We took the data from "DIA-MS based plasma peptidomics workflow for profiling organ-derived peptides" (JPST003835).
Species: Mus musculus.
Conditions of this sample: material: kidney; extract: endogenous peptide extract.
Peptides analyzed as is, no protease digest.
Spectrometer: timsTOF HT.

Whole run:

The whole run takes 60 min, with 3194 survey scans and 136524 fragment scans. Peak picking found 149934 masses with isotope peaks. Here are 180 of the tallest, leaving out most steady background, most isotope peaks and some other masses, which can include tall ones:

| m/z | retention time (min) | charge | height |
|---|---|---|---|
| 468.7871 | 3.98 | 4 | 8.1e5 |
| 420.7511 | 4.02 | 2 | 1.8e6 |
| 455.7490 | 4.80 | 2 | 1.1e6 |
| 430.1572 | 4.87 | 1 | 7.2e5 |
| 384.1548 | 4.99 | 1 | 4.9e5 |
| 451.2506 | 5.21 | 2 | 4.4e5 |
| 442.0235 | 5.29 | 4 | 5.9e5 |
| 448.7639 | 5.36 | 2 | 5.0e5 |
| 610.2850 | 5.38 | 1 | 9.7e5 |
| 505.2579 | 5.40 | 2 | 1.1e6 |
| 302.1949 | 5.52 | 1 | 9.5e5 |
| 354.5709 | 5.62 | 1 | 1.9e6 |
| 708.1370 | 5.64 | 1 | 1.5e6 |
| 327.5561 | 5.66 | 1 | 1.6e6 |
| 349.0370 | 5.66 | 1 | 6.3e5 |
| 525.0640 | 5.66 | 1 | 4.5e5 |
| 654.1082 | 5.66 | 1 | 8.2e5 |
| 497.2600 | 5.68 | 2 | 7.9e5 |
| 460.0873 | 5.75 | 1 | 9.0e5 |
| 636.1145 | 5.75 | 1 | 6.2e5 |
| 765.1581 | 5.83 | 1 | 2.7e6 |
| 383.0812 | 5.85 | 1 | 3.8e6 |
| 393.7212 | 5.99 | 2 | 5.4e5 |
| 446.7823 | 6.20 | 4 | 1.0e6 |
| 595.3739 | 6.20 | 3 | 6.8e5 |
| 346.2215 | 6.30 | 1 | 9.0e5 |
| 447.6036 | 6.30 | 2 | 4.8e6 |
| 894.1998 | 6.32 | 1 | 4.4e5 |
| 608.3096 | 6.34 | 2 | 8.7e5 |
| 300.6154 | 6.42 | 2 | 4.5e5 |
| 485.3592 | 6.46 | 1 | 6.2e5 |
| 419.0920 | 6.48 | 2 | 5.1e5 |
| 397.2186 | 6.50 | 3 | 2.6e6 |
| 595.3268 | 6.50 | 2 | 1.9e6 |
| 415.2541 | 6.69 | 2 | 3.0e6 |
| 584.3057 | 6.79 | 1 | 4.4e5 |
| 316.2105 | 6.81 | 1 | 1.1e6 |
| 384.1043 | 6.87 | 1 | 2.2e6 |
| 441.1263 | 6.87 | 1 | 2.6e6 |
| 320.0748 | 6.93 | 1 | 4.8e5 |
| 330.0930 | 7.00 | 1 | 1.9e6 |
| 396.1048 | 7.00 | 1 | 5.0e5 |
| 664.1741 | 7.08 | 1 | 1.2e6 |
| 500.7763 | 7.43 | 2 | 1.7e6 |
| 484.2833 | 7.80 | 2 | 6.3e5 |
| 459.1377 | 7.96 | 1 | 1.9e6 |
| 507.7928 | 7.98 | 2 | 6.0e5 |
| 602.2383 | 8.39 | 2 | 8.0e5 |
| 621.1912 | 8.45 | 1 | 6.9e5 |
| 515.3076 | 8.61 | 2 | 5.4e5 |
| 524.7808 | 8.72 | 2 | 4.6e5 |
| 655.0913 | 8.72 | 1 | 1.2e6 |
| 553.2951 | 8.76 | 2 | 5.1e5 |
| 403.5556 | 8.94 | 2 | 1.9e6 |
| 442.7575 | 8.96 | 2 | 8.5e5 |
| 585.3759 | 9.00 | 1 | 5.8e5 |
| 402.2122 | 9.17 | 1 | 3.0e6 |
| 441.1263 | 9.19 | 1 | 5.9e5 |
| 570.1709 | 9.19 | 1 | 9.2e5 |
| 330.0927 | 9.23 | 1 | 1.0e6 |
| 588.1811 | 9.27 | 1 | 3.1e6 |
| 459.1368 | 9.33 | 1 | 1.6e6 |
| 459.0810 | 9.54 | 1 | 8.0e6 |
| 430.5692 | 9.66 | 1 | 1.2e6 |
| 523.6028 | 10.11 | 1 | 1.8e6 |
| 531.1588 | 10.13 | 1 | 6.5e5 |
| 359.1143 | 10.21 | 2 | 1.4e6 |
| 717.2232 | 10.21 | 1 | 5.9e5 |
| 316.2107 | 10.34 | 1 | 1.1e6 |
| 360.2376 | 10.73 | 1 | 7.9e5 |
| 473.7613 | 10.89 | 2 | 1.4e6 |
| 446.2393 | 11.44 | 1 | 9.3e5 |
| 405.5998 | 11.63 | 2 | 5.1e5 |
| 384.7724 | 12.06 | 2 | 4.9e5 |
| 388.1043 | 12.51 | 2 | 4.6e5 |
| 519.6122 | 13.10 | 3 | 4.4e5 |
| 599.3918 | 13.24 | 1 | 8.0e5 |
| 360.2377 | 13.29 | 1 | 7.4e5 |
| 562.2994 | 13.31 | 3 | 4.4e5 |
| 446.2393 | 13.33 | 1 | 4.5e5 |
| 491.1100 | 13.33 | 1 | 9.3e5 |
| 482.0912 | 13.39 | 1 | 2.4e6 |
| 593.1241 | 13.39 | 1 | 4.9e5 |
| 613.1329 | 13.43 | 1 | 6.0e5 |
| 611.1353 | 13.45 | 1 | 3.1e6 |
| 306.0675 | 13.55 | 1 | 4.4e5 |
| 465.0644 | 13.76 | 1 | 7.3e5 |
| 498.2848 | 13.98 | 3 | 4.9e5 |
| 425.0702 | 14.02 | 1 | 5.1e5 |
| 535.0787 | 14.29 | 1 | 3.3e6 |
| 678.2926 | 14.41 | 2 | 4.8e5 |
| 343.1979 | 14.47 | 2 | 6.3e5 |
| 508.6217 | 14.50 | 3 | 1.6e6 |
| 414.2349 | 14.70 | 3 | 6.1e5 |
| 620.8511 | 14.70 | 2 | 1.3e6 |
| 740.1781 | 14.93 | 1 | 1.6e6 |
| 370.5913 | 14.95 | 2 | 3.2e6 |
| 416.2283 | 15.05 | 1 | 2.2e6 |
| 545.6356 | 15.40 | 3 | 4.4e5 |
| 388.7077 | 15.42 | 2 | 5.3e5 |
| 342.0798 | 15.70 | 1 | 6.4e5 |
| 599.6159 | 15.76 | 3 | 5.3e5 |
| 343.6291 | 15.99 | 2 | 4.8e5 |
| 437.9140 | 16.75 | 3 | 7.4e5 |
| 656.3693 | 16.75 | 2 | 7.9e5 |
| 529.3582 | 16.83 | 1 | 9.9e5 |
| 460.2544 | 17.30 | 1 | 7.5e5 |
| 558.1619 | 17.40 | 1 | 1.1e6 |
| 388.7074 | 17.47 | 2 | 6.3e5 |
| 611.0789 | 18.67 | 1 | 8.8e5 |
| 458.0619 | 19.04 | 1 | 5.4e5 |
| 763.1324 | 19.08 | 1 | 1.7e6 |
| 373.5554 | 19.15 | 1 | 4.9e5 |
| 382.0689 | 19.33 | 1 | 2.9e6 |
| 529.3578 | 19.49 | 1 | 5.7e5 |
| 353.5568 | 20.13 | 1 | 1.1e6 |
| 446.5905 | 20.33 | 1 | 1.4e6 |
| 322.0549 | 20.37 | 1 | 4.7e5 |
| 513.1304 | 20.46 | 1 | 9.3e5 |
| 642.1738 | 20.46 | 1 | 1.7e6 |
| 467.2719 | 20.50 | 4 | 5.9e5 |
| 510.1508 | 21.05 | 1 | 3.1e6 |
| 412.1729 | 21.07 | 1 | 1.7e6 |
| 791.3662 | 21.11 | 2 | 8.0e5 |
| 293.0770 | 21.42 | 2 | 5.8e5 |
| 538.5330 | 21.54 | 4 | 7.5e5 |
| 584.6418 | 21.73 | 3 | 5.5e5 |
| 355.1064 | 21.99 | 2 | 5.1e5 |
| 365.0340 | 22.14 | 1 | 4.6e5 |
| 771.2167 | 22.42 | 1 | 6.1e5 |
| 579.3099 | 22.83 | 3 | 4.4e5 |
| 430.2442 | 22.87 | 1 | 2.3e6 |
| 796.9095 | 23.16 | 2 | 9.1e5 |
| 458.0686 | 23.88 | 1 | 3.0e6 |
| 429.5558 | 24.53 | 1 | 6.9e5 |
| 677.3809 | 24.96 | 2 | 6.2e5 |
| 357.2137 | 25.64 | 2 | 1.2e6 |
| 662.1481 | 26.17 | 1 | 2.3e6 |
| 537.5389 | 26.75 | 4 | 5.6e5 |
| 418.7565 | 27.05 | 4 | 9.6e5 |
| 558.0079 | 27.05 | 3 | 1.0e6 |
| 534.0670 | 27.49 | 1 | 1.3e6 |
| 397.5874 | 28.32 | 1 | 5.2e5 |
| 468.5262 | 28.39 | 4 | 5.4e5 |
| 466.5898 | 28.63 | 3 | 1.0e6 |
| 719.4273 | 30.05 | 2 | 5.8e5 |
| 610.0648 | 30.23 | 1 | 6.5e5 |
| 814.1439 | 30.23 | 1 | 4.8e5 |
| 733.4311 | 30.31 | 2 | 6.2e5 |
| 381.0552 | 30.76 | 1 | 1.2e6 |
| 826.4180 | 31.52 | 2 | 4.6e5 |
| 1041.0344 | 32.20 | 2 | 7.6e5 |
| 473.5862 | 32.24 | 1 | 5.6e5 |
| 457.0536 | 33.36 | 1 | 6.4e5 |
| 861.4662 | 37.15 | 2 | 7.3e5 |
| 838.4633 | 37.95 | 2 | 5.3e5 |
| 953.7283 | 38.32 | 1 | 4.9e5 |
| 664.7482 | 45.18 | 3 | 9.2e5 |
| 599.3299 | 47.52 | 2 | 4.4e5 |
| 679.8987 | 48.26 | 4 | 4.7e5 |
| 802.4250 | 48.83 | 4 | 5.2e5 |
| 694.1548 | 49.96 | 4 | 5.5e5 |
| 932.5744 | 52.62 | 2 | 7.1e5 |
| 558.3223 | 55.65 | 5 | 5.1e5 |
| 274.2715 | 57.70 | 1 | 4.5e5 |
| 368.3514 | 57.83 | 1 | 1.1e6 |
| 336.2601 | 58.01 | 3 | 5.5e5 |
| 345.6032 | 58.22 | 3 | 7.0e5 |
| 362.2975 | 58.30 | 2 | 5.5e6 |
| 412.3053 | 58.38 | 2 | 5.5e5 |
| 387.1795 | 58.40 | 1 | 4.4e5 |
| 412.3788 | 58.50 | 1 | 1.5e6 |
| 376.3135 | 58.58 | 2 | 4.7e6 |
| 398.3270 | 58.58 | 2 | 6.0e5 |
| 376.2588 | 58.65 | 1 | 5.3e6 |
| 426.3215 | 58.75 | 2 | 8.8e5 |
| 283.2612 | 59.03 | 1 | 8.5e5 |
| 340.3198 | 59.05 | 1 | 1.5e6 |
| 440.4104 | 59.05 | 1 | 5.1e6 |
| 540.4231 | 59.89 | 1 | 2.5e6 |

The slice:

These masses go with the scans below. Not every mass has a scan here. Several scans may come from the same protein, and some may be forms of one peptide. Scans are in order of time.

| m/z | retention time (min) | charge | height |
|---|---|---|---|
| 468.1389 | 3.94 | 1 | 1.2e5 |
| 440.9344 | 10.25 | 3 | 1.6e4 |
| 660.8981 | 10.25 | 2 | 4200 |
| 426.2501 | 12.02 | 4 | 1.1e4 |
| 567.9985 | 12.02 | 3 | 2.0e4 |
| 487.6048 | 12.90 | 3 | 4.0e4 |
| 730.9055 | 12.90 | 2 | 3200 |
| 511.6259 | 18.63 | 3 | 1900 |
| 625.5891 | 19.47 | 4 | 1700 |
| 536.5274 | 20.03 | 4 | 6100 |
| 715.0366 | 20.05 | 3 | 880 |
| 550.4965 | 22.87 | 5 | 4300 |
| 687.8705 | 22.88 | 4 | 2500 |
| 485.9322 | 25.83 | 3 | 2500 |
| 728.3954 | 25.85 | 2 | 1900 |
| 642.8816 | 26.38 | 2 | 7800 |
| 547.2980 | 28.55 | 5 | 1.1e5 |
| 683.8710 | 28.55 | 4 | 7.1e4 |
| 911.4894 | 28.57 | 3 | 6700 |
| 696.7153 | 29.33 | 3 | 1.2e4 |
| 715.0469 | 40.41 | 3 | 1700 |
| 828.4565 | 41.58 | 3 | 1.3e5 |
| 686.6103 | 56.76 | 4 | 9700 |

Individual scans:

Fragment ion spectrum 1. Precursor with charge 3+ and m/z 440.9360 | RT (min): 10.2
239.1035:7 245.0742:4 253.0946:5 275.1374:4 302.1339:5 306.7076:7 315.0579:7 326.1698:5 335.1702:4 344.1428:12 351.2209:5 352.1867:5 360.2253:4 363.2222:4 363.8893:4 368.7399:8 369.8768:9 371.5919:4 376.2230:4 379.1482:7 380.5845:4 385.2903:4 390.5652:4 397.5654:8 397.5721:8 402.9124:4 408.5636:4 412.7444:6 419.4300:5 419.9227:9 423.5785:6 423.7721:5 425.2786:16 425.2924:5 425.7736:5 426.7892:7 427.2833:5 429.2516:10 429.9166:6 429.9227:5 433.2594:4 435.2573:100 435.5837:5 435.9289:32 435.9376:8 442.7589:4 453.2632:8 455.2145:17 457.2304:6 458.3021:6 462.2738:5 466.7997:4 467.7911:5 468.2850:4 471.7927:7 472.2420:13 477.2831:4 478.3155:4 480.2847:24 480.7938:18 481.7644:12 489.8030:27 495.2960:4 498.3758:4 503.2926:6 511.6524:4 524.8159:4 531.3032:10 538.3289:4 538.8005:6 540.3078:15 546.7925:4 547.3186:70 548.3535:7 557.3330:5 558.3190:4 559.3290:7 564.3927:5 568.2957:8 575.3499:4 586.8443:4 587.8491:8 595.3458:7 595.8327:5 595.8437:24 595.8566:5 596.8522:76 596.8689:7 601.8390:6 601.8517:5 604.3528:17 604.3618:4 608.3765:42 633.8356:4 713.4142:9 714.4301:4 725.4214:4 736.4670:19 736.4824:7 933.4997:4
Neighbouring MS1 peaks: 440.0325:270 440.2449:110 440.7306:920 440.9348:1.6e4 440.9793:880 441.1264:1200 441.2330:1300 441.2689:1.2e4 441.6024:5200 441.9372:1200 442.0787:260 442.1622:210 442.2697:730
Interpreted peaks: 352.1867: y3, 480.2847: y4, 608.3765: y5, 736.4670: y6, 368.7399: y6++, 425.2786: y7++, 489.8030: y8++, 547.3186: y9++, 596.8522: y10++, 472.2420: b4, 713.4142: b6, 595.3458: b10++, 462.2738: y4-H2O, 360.2253: y6-NH3++, 480.7938: y8-H2O++, 538.8005: y9-NH3++, 587.8491: y10-H2O++, 326.1698: b3-NH3, 455.2145: b4-NH3, 568.2957: b5-NH3, 412.7444: b7-NH3++, 558.3190: b9-NH3++, 586.8443: b10-NH3++, 435.2573: prec-NH3+++, 344.1428: VDE internal, 385.2903: KKK internal, 457.2304: VDEL internal, 477.2831: KKYG internal, 498.3758: LKKK internal, 548.3535: KKKY internal
Sequence: KVDELKKKYGI 99%

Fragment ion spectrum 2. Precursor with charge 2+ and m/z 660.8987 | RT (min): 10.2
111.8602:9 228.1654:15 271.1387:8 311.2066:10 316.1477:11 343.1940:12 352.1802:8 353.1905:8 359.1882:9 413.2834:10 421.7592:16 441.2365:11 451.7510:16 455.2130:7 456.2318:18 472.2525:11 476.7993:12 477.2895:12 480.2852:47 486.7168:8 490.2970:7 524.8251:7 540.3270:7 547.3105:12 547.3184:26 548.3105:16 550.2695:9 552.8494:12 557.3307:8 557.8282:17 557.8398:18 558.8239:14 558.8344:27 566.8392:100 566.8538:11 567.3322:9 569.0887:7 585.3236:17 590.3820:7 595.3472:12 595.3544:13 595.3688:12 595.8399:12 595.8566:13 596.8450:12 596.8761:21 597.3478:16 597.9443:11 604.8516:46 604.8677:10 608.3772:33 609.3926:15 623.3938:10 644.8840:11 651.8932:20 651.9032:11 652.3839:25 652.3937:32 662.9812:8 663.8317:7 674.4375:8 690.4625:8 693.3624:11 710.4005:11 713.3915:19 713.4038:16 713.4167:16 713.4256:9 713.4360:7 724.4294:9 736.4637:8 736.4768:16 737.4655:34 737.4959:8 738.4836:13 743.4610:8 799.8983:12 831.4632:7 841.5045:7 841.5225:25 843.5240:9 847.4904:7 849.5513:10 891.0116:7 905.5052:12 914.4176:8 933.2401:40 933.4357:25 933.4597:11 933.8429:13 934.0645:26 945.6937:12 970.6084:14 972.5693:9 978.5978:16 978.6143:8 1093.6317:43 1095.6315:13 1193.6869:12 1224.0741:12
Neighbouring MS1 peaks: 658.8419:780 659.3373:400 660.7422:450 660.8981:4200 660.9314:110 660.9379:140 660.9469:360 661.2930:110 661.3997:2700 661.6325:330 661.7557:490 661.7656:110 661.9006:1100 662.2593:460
Same neutral mass as scan 1, at another charge and at about the same time. The peaks in common include scan 1's b6, b10++, y3, y4, y5, y6, y9++ and y10++.
Interpreted peaks: 352.1802: y3, 480.2852: y4, 608.3772: y5, 736.4768: y6, 849.5513: y7, 978.5978: y8, 1093.6317: y9, 547.3184: y9++, 596.8450: y10++, 343.1940: b3, 585.3236: b5, 713.4167: b6, 841.5225: b7, 566.8392: b9++, 595.3472: b10++, 455.2130: b4-NH3, 476.7993: b8-NH3++, 557.8398: b9-H2O++, 557.3307: a5, 651.8932: prec-H2O++, 652.3839: prec-NH3++, 597.3478: y10++ iso1
Sequence: KVDELKKKYGI 99%

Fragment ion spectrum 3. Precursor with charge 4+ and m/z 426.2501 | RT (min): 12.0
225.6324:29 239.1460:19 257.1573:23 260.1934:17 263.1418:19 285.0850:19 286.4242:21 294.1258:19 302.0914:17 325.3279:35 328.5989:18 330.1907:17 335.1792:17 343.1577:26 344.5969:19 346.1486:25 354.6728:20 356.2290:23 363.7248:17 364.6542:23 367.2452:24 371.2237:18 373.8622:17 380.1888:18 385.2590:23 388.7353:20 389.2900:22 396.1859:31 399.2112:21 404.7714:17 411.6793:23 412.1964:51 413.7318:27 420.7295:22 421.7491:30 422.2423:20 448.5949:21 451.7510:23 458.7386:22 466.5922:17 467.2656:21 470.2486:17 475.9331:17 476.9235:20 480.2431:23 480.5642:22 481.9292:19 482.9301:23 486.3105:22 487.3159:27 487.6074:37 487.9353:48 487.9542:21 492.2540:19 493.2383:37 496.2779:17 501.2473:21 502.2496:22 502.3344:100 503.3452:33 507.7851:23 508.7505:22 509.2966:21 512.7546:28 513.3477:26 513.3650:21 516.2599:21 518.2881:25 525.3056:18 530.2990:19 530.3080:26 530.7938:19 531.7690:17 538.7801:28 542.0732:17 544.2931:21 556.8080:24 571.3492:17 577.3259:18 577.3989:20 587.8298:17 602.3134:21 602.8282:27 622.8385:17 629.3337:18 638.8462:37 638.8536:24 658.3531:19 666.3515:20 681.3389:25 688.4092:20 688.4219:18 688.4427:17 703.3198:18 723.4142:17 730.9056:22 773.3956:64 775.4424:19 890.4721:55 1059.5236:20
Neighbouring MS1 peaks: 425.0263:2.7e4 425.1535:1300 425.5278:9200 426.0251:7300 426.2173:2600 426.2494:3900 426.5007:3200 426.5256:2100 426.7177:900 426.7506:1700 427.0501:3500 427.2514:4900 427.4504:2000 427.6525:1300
Interpreted peaks: 260.1934: y2, 502.3344: y4, 688.4092: y5, 775.4424: y6, 890.4721: y7, 538.7801: y8++, 602.8282: y9++, 730.9056: y12++, 487.6074: y12+++, 530.2990: y13+++, 507.7851: b9++, 1059.5236: y8-NH3, 629.3337: y10-H2O++, 421.7491: prec-H2O++++
Sequence: LKGKAKWDSWNKLK 99%

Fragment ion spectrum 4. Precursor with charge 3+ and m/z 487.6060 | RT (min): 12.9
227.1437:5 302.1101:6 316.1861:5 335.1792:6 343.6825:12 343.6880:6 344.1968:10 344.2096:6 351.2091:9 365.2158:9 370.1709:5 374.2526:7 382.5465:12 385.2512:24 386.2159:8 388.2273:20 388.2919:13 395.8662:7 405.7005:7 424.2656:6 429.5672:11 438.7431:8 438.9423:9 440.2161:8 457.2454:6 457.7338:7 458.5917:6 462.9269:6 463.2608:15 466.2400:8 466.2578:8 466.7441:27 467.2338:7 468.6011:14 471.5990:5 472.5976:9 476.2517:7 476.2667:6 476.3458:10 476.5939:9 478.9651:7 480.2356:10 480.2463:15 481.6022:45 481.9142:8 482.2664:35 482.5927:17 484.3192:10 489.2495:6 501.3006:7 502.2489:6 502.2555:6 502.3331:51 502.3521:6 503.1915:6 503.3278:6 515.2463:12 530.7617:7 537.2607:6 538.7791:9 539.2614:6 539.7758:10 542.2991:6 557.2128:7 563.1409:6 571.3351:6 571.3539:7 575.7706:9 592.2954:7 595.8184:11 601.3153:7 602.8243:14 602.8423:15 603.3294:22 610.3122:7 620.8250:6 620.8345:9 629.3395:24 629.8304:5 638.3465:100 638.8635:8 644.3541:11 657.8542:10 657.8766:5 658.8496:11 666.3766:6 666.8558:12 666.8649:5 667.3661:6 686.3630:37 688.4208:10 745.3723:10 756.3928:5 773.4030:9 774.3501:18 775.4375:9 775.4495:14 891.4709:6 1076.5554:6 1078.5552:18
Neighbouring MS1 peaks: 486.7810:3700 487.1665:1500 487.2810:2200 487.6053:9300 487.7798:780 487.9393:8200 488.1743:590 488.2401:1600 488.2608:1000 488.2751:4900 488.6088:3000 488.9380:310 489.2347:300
Against scan 3, the neutral mass is about 241.18 Da lighter. Shared peaks include that scan's y4, y5, y6, y8++ and y9++.
Interpreted peaks: 388.2919: y3, 502.3331: y4, 688.4208: y5, 775.4495: y6, 388.2273: y6++, 1076.5554: y8, 538.7791: y8++, 602.8243: y9++, 638.3465: y10++, 468.6011: y11+++, 385.2512: b4, 571.3351: b5, 686.3630: b6, 343.6825: b6++, 773.4030: b7, 480.2356: b8++, 537.2607: b9++, 601.3153: b10++, 657.8542: b11++, 629.3395: y10-H2O++, 629.8304: y10-NH3++, 592.2954: b10-H2O++, 481.6022: prec-H2O+++, 386.2159: AKW internal, 503.1915: DSWN internal
Sequence: GKAKWDSWNKLK 99%

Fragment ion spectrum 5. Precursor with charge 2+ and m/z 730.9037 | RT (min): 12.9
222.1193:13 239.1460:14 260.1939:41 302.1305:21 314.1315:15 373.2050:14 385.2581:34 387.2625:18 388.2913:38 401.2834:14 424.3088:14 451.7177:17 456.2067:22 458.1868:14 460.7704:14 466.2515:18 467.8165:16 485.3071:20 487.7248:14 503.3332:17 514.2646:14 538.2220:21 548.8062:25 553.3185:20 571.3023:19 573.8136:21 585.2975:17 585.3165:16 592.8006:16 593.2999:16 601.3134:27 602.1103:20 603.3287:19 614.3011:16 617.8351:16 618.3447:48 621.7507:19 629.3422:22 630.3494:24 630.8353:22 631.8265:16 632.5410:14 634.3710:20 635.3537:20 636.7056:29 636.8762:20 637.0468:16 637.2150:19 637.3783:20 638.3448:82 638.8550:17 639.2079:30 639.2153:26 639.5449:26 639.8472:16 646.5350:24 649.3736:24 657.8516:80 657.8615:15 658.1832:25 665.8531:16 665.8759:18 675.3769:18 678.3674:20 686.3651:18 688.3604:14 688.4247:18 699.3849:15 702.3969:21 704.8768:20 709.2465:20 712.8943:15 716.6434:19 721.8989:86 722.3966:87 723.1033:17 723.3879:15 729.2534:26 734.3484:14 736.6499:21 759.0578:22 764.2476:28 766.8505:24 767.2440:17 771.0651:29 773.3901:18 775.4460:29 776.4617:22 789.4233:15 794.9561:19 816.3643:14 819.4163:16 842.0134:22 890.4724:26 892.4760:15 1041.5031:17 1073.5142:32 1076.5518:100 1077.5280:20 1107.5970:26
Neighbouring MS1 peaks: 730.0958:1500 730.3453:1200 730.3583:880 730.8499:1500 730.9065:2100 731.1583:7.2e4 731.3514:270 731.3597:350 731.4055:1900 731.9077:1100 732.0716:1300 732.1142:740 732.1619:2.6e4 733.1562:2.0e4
Same neutral mass as scan 4, in a different charge state and at about the same time. Recurring here: scan 4's b7, b10++, b11++, y3, y5, y6, y8 and y10++.
Interpreted peaks: 260.1939: y2, 388.2913: y3, 688.4247: y5, 775.4460: y6, 890.4724: y7, 1076.5518: y8, 638.3448: y10++, 702.3969: y11++, 385.2581: b4, 686.3651: b6, 773.3901: b7, 1073.5142: b9, 601.3134: b10++, 657.8516: b11++, 485.3071: y4-NH3, 629.3422: y10-H2O++, 239.1460: b3-H2O, 553.3185: b5-H2O, 592.8006: b10-NH3++, 721.8989: prec-H2O++, 722.3966: prec-NH3++, 593.2999: b10-NH3++ iso1
Sequence: GKAKWDSWNKLK 99%

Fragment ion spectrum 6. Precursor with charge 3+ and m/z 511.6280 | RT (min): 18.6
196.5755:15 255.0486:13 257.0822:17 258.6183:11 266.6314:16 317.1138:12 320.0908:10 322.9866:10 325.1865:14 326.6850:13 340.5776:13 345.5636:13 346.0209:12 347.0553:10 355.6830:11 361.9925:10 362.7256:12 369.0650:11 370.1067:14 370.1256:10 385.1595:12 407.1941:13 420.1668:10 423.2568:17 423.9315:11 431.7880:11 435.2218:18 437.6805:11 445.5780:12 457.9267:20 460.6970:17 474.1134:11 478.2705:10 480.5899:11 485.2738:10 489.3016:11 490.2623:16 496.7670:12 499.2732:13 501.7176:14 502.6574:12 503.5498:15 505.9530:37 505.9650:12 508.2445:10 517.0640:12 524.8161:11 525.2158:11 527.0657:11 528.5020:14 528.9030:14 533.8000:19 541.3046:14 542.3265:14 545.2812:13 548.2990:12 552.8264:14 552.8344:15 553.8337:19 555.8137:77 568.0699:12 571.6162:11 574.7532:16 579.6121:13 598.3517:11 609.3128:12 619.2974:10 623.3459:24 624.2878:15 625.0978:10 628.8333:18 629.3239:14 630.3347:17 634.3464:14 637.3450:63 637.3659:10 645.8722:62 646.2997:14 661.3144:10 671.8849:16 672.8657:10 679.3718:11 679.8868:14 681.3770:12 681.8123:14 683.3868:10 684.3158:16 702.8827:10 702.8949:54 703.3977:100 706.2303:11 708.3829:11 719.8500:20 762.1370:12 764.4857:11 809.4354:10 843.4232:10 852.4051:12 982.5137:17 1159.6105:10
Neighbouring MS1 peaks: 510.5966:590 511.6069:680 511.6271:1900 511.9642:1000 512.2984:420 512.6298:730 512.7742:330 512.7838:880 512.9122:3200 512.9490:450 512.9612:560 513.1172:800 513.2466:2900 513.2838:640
Interpreted peaks: 423.2568: y3, 552.8264: y9++, 645.8722: y10++, 702.8949: y11++, 499.2732: b8++, 555.8137: b9++, 637.3450: b10++, 637.3659: y10-NH3++, 490.2623: b8-H2O++, 628.8333: b10-NH3++, 505.9530: prec-NH3+++
Sequence: KNWQNVRALYIK 99%

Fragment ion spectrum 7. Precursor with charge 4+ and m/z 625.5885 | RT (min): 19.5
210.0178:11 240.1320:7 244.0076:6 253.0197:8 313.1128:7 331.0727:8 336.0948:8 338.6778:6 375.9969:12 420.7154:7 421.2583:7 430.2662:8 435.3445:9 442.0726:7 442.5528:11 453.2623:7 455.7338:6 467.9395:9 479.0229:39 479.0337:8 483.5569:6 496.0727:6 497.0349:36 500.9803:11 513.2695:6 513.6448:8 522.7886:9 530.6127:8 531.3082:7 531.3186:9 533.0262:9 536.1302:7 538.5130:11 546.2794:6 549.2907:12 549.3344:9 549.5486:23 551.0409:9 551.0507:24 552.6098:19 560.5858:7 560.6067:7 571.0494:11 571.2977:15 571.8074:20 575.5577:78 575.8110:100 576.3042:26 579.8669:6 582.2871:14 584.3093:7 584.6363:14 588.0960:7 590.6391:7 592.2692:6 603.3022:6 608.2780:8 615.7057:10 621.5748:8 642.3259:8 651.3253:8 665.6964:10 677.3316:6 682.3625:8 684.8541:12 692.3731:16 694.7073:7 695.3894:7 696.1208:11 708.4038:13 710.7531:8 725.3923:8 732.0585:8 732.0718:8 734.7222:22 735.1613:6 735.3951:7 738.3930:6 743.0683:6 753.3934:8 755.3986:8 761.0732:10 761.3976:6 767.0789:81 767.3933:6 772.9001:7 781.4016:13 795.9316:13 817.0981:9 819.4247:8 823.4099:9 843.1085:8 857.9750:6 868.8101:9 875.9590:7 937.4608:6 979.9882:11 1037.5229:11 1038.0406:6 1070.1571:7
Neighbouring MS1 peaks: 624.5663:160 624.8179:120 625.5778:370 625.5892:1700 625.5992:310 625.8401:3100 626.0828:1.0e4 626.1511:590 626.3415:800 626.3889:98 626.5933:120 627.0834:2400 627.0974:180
Interpreted peaks: 531.3186: y5, 430.2662: y8++, 695.3894: y13++, 530.6127: y15+++, 734.7222: y20+++, 767.0789: y21+++, 575.5577: y21++++, 732.0585: b20+++, 761.0732: b21+++, 421.2583: y8-H2O++, 522.7886: y10-NH3++, 575.8110: y21++++ iso1
Sequence: SLPQLNEKEAAEKDSSKLPKSLS 90%

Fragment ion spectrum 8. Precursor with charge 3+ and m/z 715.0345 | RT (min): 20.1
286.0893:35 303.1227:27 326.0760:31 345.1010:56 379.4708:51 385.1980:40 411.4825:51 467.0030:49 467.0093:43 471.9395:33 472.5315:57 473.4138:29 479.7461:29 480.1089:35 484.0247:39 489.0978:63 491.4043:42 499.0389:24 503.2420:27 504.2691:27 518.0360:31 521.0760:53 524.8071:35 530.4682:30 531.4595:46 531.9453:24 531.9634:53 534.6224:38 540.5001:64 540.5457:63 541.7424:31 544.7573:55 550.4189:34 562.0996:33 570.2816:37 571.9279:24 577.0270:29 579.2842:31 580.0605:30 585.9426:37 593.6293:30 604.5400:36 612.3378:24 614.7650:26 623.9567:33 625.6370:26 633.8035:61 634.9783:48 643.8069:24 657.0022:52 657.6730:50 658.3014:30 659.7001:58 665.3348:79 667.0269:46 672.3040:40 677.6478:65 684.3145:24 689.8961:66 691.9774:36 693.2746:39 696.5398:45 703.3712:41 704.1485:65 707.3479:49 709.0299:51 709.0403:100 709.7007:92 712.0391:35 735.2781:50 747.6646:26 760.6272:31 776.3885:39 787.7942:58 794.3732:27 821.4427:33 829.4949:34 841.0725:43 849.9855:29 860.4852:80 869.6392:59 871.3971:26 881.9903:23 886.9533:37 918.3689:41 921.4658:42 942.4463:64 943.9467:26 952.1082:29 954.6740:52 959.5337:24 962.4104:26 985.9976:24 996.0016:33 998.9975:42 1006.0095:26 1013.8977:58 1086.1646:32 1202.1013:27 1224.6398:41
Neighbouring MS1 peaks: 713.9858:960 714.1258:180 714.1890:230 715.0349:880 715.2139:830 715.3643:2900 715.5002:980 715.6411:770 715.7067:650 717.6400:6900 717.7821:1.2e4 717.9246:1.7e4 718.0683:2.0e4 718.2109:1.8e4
Interpreted peaks: 504.2691: y4, 860.4852: y7, 959.5337: y8, 612.3378: y10++, 503.2420: b5, 942.4463: b17++, 998.9975: b18++, 633.8035: b12-NH3++, 709.0299: prec-H2O+++
Sequence: GTSKESAMKTYVEKVDELK 90%

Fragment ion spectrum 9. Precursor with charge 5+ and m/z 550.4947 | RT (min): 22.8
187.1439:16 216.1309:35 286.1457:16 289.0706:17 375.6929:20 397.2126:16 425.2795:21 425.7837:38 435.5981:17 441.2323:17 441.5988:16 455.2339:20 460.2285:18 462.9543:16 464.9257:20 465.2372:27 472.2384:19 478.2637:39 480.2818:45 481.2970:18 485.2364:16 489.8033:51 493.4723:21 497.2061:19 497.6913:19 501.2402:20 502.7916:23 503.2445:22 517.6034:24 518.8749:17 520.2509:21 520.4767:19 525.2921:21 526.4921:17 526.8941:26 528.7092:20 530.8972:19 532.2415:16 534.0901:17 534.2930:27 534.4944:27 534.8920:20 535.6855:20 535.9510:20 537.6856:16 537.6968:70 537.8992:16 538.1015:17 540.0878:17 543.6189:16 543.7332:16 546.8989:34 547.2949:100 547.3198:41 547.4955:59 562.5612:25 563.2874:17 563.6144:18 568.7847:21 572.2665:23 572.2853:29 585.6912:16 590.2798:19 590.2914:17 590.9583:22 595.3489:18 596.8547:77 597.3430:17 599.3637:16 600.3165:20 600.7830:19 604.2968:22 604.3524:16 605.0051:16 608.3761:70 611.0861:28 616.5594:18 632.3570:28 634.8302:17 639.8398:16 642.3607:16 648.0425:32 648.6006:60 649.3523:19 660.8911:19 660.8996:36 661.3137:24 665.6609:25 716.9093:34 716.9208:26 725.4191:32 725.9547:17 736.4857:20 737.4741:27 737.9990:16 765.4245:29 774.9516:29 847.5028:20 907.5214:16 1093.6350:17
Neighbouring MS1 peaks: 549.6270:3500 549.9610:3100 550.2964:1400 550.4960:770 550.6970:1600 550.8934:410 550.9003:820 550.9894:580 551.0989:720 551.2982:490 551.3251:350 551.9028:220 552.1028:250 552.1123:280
Compared with scan 1, this peptide measures about 1427.65 Da heavier. Shared peaks include that scan's y4, y5, y7++, y8++, y9++ and y10++.
Interpreted peaks: 480.2818: y4, 608.3761: y5, 736.4857: y6, 425.2795: y7++, 489.8033: y8++, 1093.6350: y9, 547.3198: y9++, 596.8547: y10++, 660.8996: y11++, 725.4191: y12++, 774.9516: y13++, 605.0051: y15+++, 503.2445: b5, 590.2798: b6, 661.3137: b7, 600.7830: b11++, 590.9583: b16+++, 481.2970: y8-NH3++, 716.9093: y12-NH3++, 485.2364: b5-H2O, 572.2665: b6-H2O, 537.6968: prec-CH4SO^5, 546.8989: prec-H2O^5, 472.2384: EKVD internal, 537.8992: prec-CH4SO^5 iso1, 538.1015: prec-CH4SO^5 iso2
Sequence: GTSKESAM(+15.99)KTYVEKVDELKKKYGI 99%

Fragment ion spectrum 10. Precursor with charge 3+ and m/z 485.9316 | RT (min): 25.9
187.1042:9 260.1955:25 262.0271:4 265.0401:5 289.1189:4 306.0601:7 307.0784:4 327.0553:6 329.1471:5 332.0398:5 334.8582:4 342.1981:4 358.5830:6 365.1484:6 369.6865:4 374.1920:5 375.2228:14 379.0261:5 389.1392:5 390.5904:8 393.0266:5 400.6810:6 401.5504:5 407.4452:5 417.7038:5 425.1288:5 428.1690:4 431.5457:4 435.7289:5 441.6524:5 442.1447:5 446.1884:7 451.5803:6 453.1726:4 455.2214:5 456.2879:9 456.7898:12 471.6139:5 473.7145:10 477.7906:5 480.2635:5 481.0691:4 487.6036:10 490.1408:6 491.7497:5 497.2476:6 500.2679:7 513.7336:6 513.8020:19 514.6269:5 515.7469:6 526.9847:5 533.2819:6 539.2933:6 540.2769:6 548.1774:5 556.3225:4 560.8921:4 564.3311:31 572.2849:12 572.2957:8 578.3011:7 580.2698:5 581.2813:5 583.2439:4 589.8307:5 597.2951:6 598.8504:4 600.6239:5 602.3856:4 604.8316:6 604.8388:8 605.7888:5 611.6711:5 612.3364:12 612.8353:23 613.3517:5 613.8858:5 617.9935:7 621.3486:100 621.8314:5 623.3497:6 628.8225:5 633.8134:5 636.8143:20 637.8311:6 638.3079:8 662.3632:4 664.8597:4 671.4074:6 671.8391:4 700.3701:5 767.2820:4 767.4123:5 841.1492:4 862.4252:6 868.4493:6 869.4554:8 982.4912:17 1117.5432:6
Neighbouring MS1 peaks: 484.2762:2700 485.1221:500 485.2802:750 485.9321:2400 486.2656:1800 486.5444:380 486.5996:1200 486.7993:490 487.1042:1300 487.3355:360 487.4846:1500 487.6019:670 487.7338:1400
Interpreted peaks: 260.1955: y2, 375.2228: y3, 456.2879: y8++, 513.8020: y9++, 564.3311: y10++, 621.3486: y11++, 329.1471: b3, 612.3364: y11-H2O++, 612.8353: y11-NH3++, 662.3632: y12-NH3++, 480.2635: prec-NH3+++
Sequence: DVNTDRPGLLDLK 99%

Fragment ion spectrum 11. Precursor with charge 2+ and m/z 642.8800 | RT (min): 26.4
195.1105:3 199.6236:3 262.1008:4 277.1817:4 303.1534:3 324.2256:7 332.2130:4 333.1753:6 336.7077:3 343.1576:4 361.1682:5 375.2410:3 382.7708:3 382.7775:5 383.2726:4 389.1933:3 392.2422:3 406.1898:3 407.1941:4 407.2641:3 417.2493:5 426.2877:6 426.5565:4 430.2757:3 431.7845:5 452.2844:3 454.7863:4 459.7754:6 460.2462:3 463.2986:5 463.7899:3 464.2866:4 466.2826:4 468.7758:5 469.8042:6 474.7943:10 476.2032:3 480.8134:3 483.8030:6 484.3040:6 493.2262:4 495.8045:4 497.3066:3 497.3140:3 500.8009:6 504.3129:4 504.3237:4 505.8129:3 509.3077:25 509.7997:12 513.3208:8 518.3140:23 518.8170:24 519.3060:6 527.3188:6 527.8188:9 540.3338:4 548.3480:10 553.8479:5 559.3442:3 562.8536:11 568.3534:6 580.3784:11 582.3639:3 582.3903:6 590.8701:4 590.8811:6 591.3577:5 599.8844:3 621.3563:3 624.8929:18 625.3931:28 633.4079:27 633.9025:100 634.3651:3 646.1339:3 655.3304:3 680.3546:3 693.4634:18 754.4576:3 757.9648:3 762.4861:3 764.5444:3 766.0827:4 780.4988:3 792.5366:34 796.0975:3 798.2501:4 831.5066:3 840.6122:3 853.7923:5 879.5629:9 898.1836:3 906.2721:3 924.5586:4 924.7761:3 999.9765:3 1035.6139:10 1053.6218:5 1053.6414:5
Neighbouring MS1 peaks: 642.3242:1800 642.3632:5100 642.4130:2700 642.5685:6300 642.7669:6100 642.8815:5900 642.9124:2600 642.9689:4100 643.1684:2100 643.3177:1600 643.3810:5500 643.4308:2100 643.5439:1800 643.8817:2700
Interpreted peaks: 406.1898: y4, 493.2262: y5, 324.2256: b3, 580.3784: b5, 693.4634: b6, 792.5366: b7, 879.5629: b8, 483.8030: b9++, 1053.6218: b10, 527.3188: b10++, 476.2032: y5-NH3, 474.7943: b9-H2O++, 1035.6139: b10-H2O, 518.3140: b10-H2O++, 634.3651: prec-NH3++, 262.1008: SSS internal, 361.1682: VSSS internal, 484.3040: b9++ iso1, 518.8170: b10-H2O++ iso1
Sequence: PILKQLVSSSVN 99%

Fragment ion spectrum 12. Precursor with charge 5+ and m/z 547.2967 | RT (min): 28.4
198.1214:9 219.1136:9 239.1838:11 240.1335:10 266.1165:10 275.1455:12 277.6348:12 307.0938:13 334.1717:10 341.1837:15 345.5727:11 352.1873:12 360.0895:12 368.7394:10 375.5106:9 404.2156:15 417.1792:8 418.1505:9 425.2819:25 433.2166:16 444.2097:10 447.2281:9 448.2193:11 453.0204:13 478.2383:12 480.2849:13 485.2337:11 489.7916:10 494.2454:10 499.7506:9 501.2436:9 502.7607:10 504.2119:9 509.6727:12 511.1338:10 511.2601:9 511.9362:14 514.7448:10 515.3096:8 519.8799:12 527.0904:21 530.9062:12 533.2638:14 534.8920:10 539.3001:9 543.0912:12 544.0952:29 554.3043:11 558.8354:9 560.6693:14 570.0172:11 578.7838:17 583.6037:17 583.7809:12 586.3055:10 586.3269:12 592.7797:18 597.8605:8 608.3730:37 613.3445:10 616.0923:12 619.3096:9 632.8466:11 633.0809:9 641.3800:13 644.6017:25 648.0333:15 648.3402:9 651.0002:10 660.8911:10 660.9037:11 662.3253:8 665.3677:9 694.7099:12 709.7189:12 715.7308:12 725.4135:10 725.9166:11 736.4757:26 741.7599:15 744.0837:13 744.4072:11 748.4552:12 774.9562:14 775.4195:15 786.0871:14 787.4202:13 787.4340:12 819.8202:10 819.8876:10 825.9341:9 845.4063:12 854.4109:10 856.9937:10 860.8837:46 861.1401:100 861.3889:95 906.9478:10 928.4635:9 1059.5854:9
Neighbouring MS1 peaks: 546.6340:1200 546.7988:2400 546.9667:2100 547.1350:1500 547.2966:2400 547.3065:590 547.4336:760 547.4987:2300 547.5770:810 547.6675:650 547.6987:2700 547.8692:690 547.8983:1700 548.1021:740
Relative to scan 9, this peptide measures about 15.99 Da lighter. Recurring here: scan 9's y4, y5, y6, y7++, y11++, y12++ and y13++. Moved by the same mass, divided by the ion's charge: that scan's b11++ to 592.7797.
Interpreted peaks: 352.1873: y3, 480.2849: y4, 608.3730: y5, 736.4757: y6, 368.7394: y6++, 425.2819: y7++, 660.9037: y11++, 725.4135: y12++, 774.9562: y13++, 744.0837: y19+++, 511.2601: b10++, 592.7797: b11++, 485.2337: b5-H2O, 583.7809: b11-H2O++, 725.9166: y12++ iso1
Sequence: GTSKESAMKTYVEKVDELKKKYGI 90%

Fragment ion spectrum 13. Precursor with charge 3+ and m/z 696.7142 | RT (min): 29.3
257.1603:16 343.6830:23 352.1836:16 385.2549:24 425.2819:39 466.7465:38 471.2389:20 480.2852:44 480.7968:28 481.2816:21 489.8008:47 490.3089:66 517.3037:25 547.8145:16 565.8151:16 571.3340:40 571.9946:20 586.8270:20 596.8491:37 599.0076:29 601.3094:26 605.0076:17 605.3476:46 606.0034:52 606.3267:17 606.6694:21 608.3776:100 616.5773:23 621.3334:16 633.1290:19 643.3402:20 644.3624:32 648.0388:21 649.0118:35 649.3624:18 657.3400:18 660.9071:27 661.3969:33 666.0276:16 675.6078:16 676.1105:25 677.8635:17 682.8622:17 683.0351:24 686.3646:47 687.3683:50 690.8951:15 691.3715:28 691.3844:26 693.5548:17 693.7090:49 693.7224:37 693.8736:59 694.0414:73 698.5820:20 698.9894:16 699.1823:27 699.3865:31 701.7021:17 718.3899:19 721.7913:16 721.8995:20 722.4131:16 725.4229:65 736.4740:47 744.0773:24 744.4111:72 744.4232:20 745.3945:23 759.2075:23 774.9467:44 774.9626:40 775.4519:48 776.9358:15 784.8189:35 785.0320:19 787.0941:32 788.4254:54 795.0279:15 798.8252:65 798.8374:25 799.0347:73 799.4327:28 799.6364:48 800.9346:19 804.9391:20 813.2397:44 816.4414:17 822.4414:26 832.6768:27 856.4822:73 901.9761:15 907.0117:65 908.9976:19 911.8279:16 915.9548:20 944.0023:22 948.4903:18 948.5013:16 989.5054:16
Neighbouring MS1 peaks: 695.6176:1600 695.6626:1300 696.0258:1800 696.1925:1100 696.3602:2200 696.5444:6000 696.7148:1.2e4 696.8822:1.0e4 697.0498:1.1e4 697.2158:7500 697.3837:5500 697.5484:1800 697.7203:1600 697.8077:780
Relative to scan 9, the neutral mass is about 660.32 Da lighter. Recurring here: scan 9's y6, y7++, y8++, y10++, y11++, y12++, y13++ and y15+++.
Interpreted peaks: 352.1836: y3, 480.2852: y4, 608.3776: y5, 736.4740: y6, 425.2819: y7++, 489.8008: y8++, 596.8491: y10++, 660.9071: y11++, 725.4229: y12++, 774.9467: y13++, 856.4822: y14++, 907.0117: y15++, 605.0076: y15+++, 804.9391: b13++, 480.7968: y8-H2O++, 481.2816: y8-NH3++, 775.4519: y13++ iso1
Sequence: M(+15.99)KTYVEKVDELKKKYGI 90%

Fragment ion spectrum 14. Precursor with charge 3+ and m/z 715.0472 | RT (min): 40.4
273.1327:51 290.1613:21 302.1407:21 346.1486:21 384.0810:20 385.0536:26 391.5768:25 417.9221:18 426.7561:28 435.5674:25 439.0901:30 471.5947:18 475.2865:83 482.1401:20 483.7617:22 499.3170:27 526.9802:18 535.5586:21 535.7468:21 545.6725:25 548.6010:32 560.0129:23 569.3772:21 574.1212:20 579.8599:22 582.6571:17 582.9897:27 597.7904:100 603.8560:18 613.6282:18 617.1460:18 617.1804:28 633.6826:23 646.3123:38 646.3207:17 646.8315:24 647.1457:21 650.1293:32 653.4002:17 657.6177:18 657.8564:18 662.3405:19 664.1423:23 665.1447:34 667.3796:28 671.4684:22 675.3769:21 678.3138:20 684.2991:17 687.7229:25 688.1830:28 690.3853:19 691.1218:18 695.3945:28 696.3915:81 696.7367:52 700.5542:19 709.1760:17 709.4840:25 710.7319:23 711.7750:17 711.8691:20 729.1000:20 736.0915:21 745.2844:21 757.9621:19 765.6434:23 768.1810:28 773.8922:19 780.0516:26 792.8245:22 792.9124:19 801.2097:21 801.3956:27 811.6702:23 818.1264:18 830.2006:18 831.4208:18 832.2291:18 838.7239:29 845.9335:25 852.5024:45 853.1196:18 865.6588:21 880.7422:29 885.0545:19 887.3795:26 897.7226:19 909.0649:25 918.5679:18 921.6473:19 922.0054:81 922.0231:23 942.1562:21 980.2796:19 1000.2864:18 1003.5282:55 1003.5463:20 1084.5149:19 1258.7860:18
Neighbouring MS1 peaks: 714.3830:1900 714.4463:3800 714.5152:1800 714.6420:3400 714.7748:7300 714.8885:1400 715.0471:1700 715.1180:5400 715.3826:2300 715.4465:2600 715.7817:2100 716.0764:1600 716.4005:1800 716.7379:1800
Interpreted peaks: 569.3772: y5, 852.5024: y7, 426.7561: y7++, 475.2865: y8++, 922.0054: y16++, 1003.5282: y17++, 597.7904: b10++, 646.3123: b11++, 273.1327: a2
Sequence: HYYGFRGEALPPWPRLLA 90%

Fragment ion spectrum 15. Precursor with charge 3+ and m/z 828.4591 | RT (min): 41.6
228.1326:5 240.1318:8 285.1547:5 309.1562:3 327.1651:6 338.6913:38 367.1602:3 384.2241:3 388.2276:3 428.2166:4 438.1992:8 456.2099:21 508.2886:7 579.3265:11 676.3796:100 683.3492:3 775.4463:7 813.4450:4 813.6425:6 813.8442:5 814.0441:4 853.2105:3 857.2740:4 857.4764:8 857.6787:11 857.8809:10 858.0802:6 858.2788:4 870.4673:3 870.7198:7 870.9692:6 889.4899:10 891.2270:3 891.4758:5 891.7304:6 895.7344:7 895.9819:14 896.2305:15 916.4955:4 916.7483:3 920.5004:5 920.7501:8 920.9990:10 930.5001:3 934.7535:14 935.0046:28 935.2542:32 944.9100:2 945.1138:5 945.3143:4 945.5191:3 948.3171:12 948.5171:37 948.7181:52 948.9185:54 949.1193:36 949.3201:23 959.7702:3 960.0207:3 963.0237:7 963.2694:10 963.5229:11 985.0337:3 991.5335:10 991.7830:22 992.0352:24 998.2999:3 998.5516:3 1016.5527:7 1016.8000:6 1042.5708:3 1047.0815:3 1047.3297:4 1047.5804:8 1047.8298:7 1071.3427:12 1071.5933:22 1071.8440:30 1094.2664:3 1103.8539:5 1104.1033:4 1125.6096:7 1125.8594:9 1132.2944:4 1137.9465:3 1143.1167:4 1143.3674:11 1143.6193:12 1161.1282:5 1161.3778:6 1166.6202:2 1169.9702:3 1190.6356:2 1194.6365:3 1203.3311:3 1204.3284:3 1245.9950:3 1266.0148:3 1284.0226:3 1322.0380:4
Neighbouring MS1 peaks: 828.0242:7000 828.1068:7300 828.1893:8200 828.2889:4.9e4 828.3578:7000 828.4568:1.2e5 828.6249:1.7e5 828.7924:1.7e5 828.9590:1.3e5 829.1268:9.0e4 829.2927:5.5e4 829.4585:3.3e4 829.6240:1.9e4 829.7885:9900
Interpreted peaks: 895.9819: b14++, 1071.5933: b9-NH3
Sequence: YRPSSGKRRFRRQDIRHGNP 35%

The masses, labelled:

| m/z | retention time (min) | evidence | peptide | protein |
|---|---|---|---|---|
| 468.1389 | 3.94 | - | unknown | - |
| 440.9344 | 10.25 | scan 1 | KVDELKKKYGI | Dbi |
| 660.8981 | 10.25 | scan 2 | KVDELKKKYGI | Dbi |
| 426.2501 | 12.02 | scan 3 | LKGKAKWDSWNKLK | Dbi |
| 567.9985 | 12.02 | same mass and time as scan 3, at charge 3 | LKGKAKWDSWNKLK | Dbi |
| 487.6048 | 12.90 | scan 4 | GKAKWDSWNKLK | Dbi |
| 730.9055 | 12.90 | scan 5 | GKAKWDSWNKLK | Dbi |
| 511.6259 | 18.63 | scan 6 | KNWQNVRALYIK | Rpl10a |
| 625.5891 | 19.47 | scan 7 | SLPQLNEKEAAEKDSSKLPKSLS | Cdc42ep4 |
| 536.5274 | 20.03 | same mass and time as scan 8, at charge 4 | GTSKESAMKTYVEKVDELK | Dbi |
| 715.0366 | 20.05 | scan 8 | GTSKESAMKTYVEKVDELK | Dbi |
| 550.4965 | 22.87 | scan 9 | GTSKESAM(+15.99)KTYVEKVDELKKKYGI | Dbi |
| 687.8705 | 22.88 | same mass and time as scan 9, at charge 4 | GTSKESAM(+15.99)KTYVEKVDELKKKYGI | Dbi |
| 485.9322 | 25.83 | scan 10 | DVNTDRPGLLDLK | Dbi |
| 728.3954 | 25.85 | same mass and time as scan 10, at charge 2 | DVNTDRPGLLDLK | Dbi |
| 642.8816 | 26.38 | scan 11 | PILKQLVSSSVN | Cdc42ep4 |
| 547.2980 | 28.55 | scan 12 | GTSKESAMKTYVEKVDELKKKYGI | Dbi |
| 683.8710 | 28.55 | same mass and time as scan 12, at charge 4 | GTSKESAMKTYVEKVDELKKKYGI | Dbi |
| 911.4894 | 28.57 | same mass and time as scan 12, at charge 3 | GTSKESAMKTYVEKVDELKKKYGI | Dbi |
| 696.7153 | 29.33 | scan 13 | M(+15.99)KTYVEKVDELKKKYGI | Dbi |
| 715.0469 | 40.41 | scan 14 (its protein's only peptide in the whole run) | HYYGFRGEALPPWPRLLA | Slc25a42 (rests on one peptide) |
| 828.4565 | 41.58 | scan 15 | YRPSSGKRRFRRQDIRHGNP (only a guess) | - |
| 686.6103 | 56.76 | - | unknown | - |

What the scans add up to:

- Scans 1, 2, 3, 4, 5, 8, 9, 10, 12 and 13: 7 peptides of Acyl-CoA-binding protein (Dbi, P31786). These scans cover residues 39-87 of its 87 residues.
- Scans 7 and 11: 2 peptides of Cdc42 effector protein 4 (Cdc42ep4, Q9JM96). These scans cover residues 2-13 and 116-138 of its 349 residues.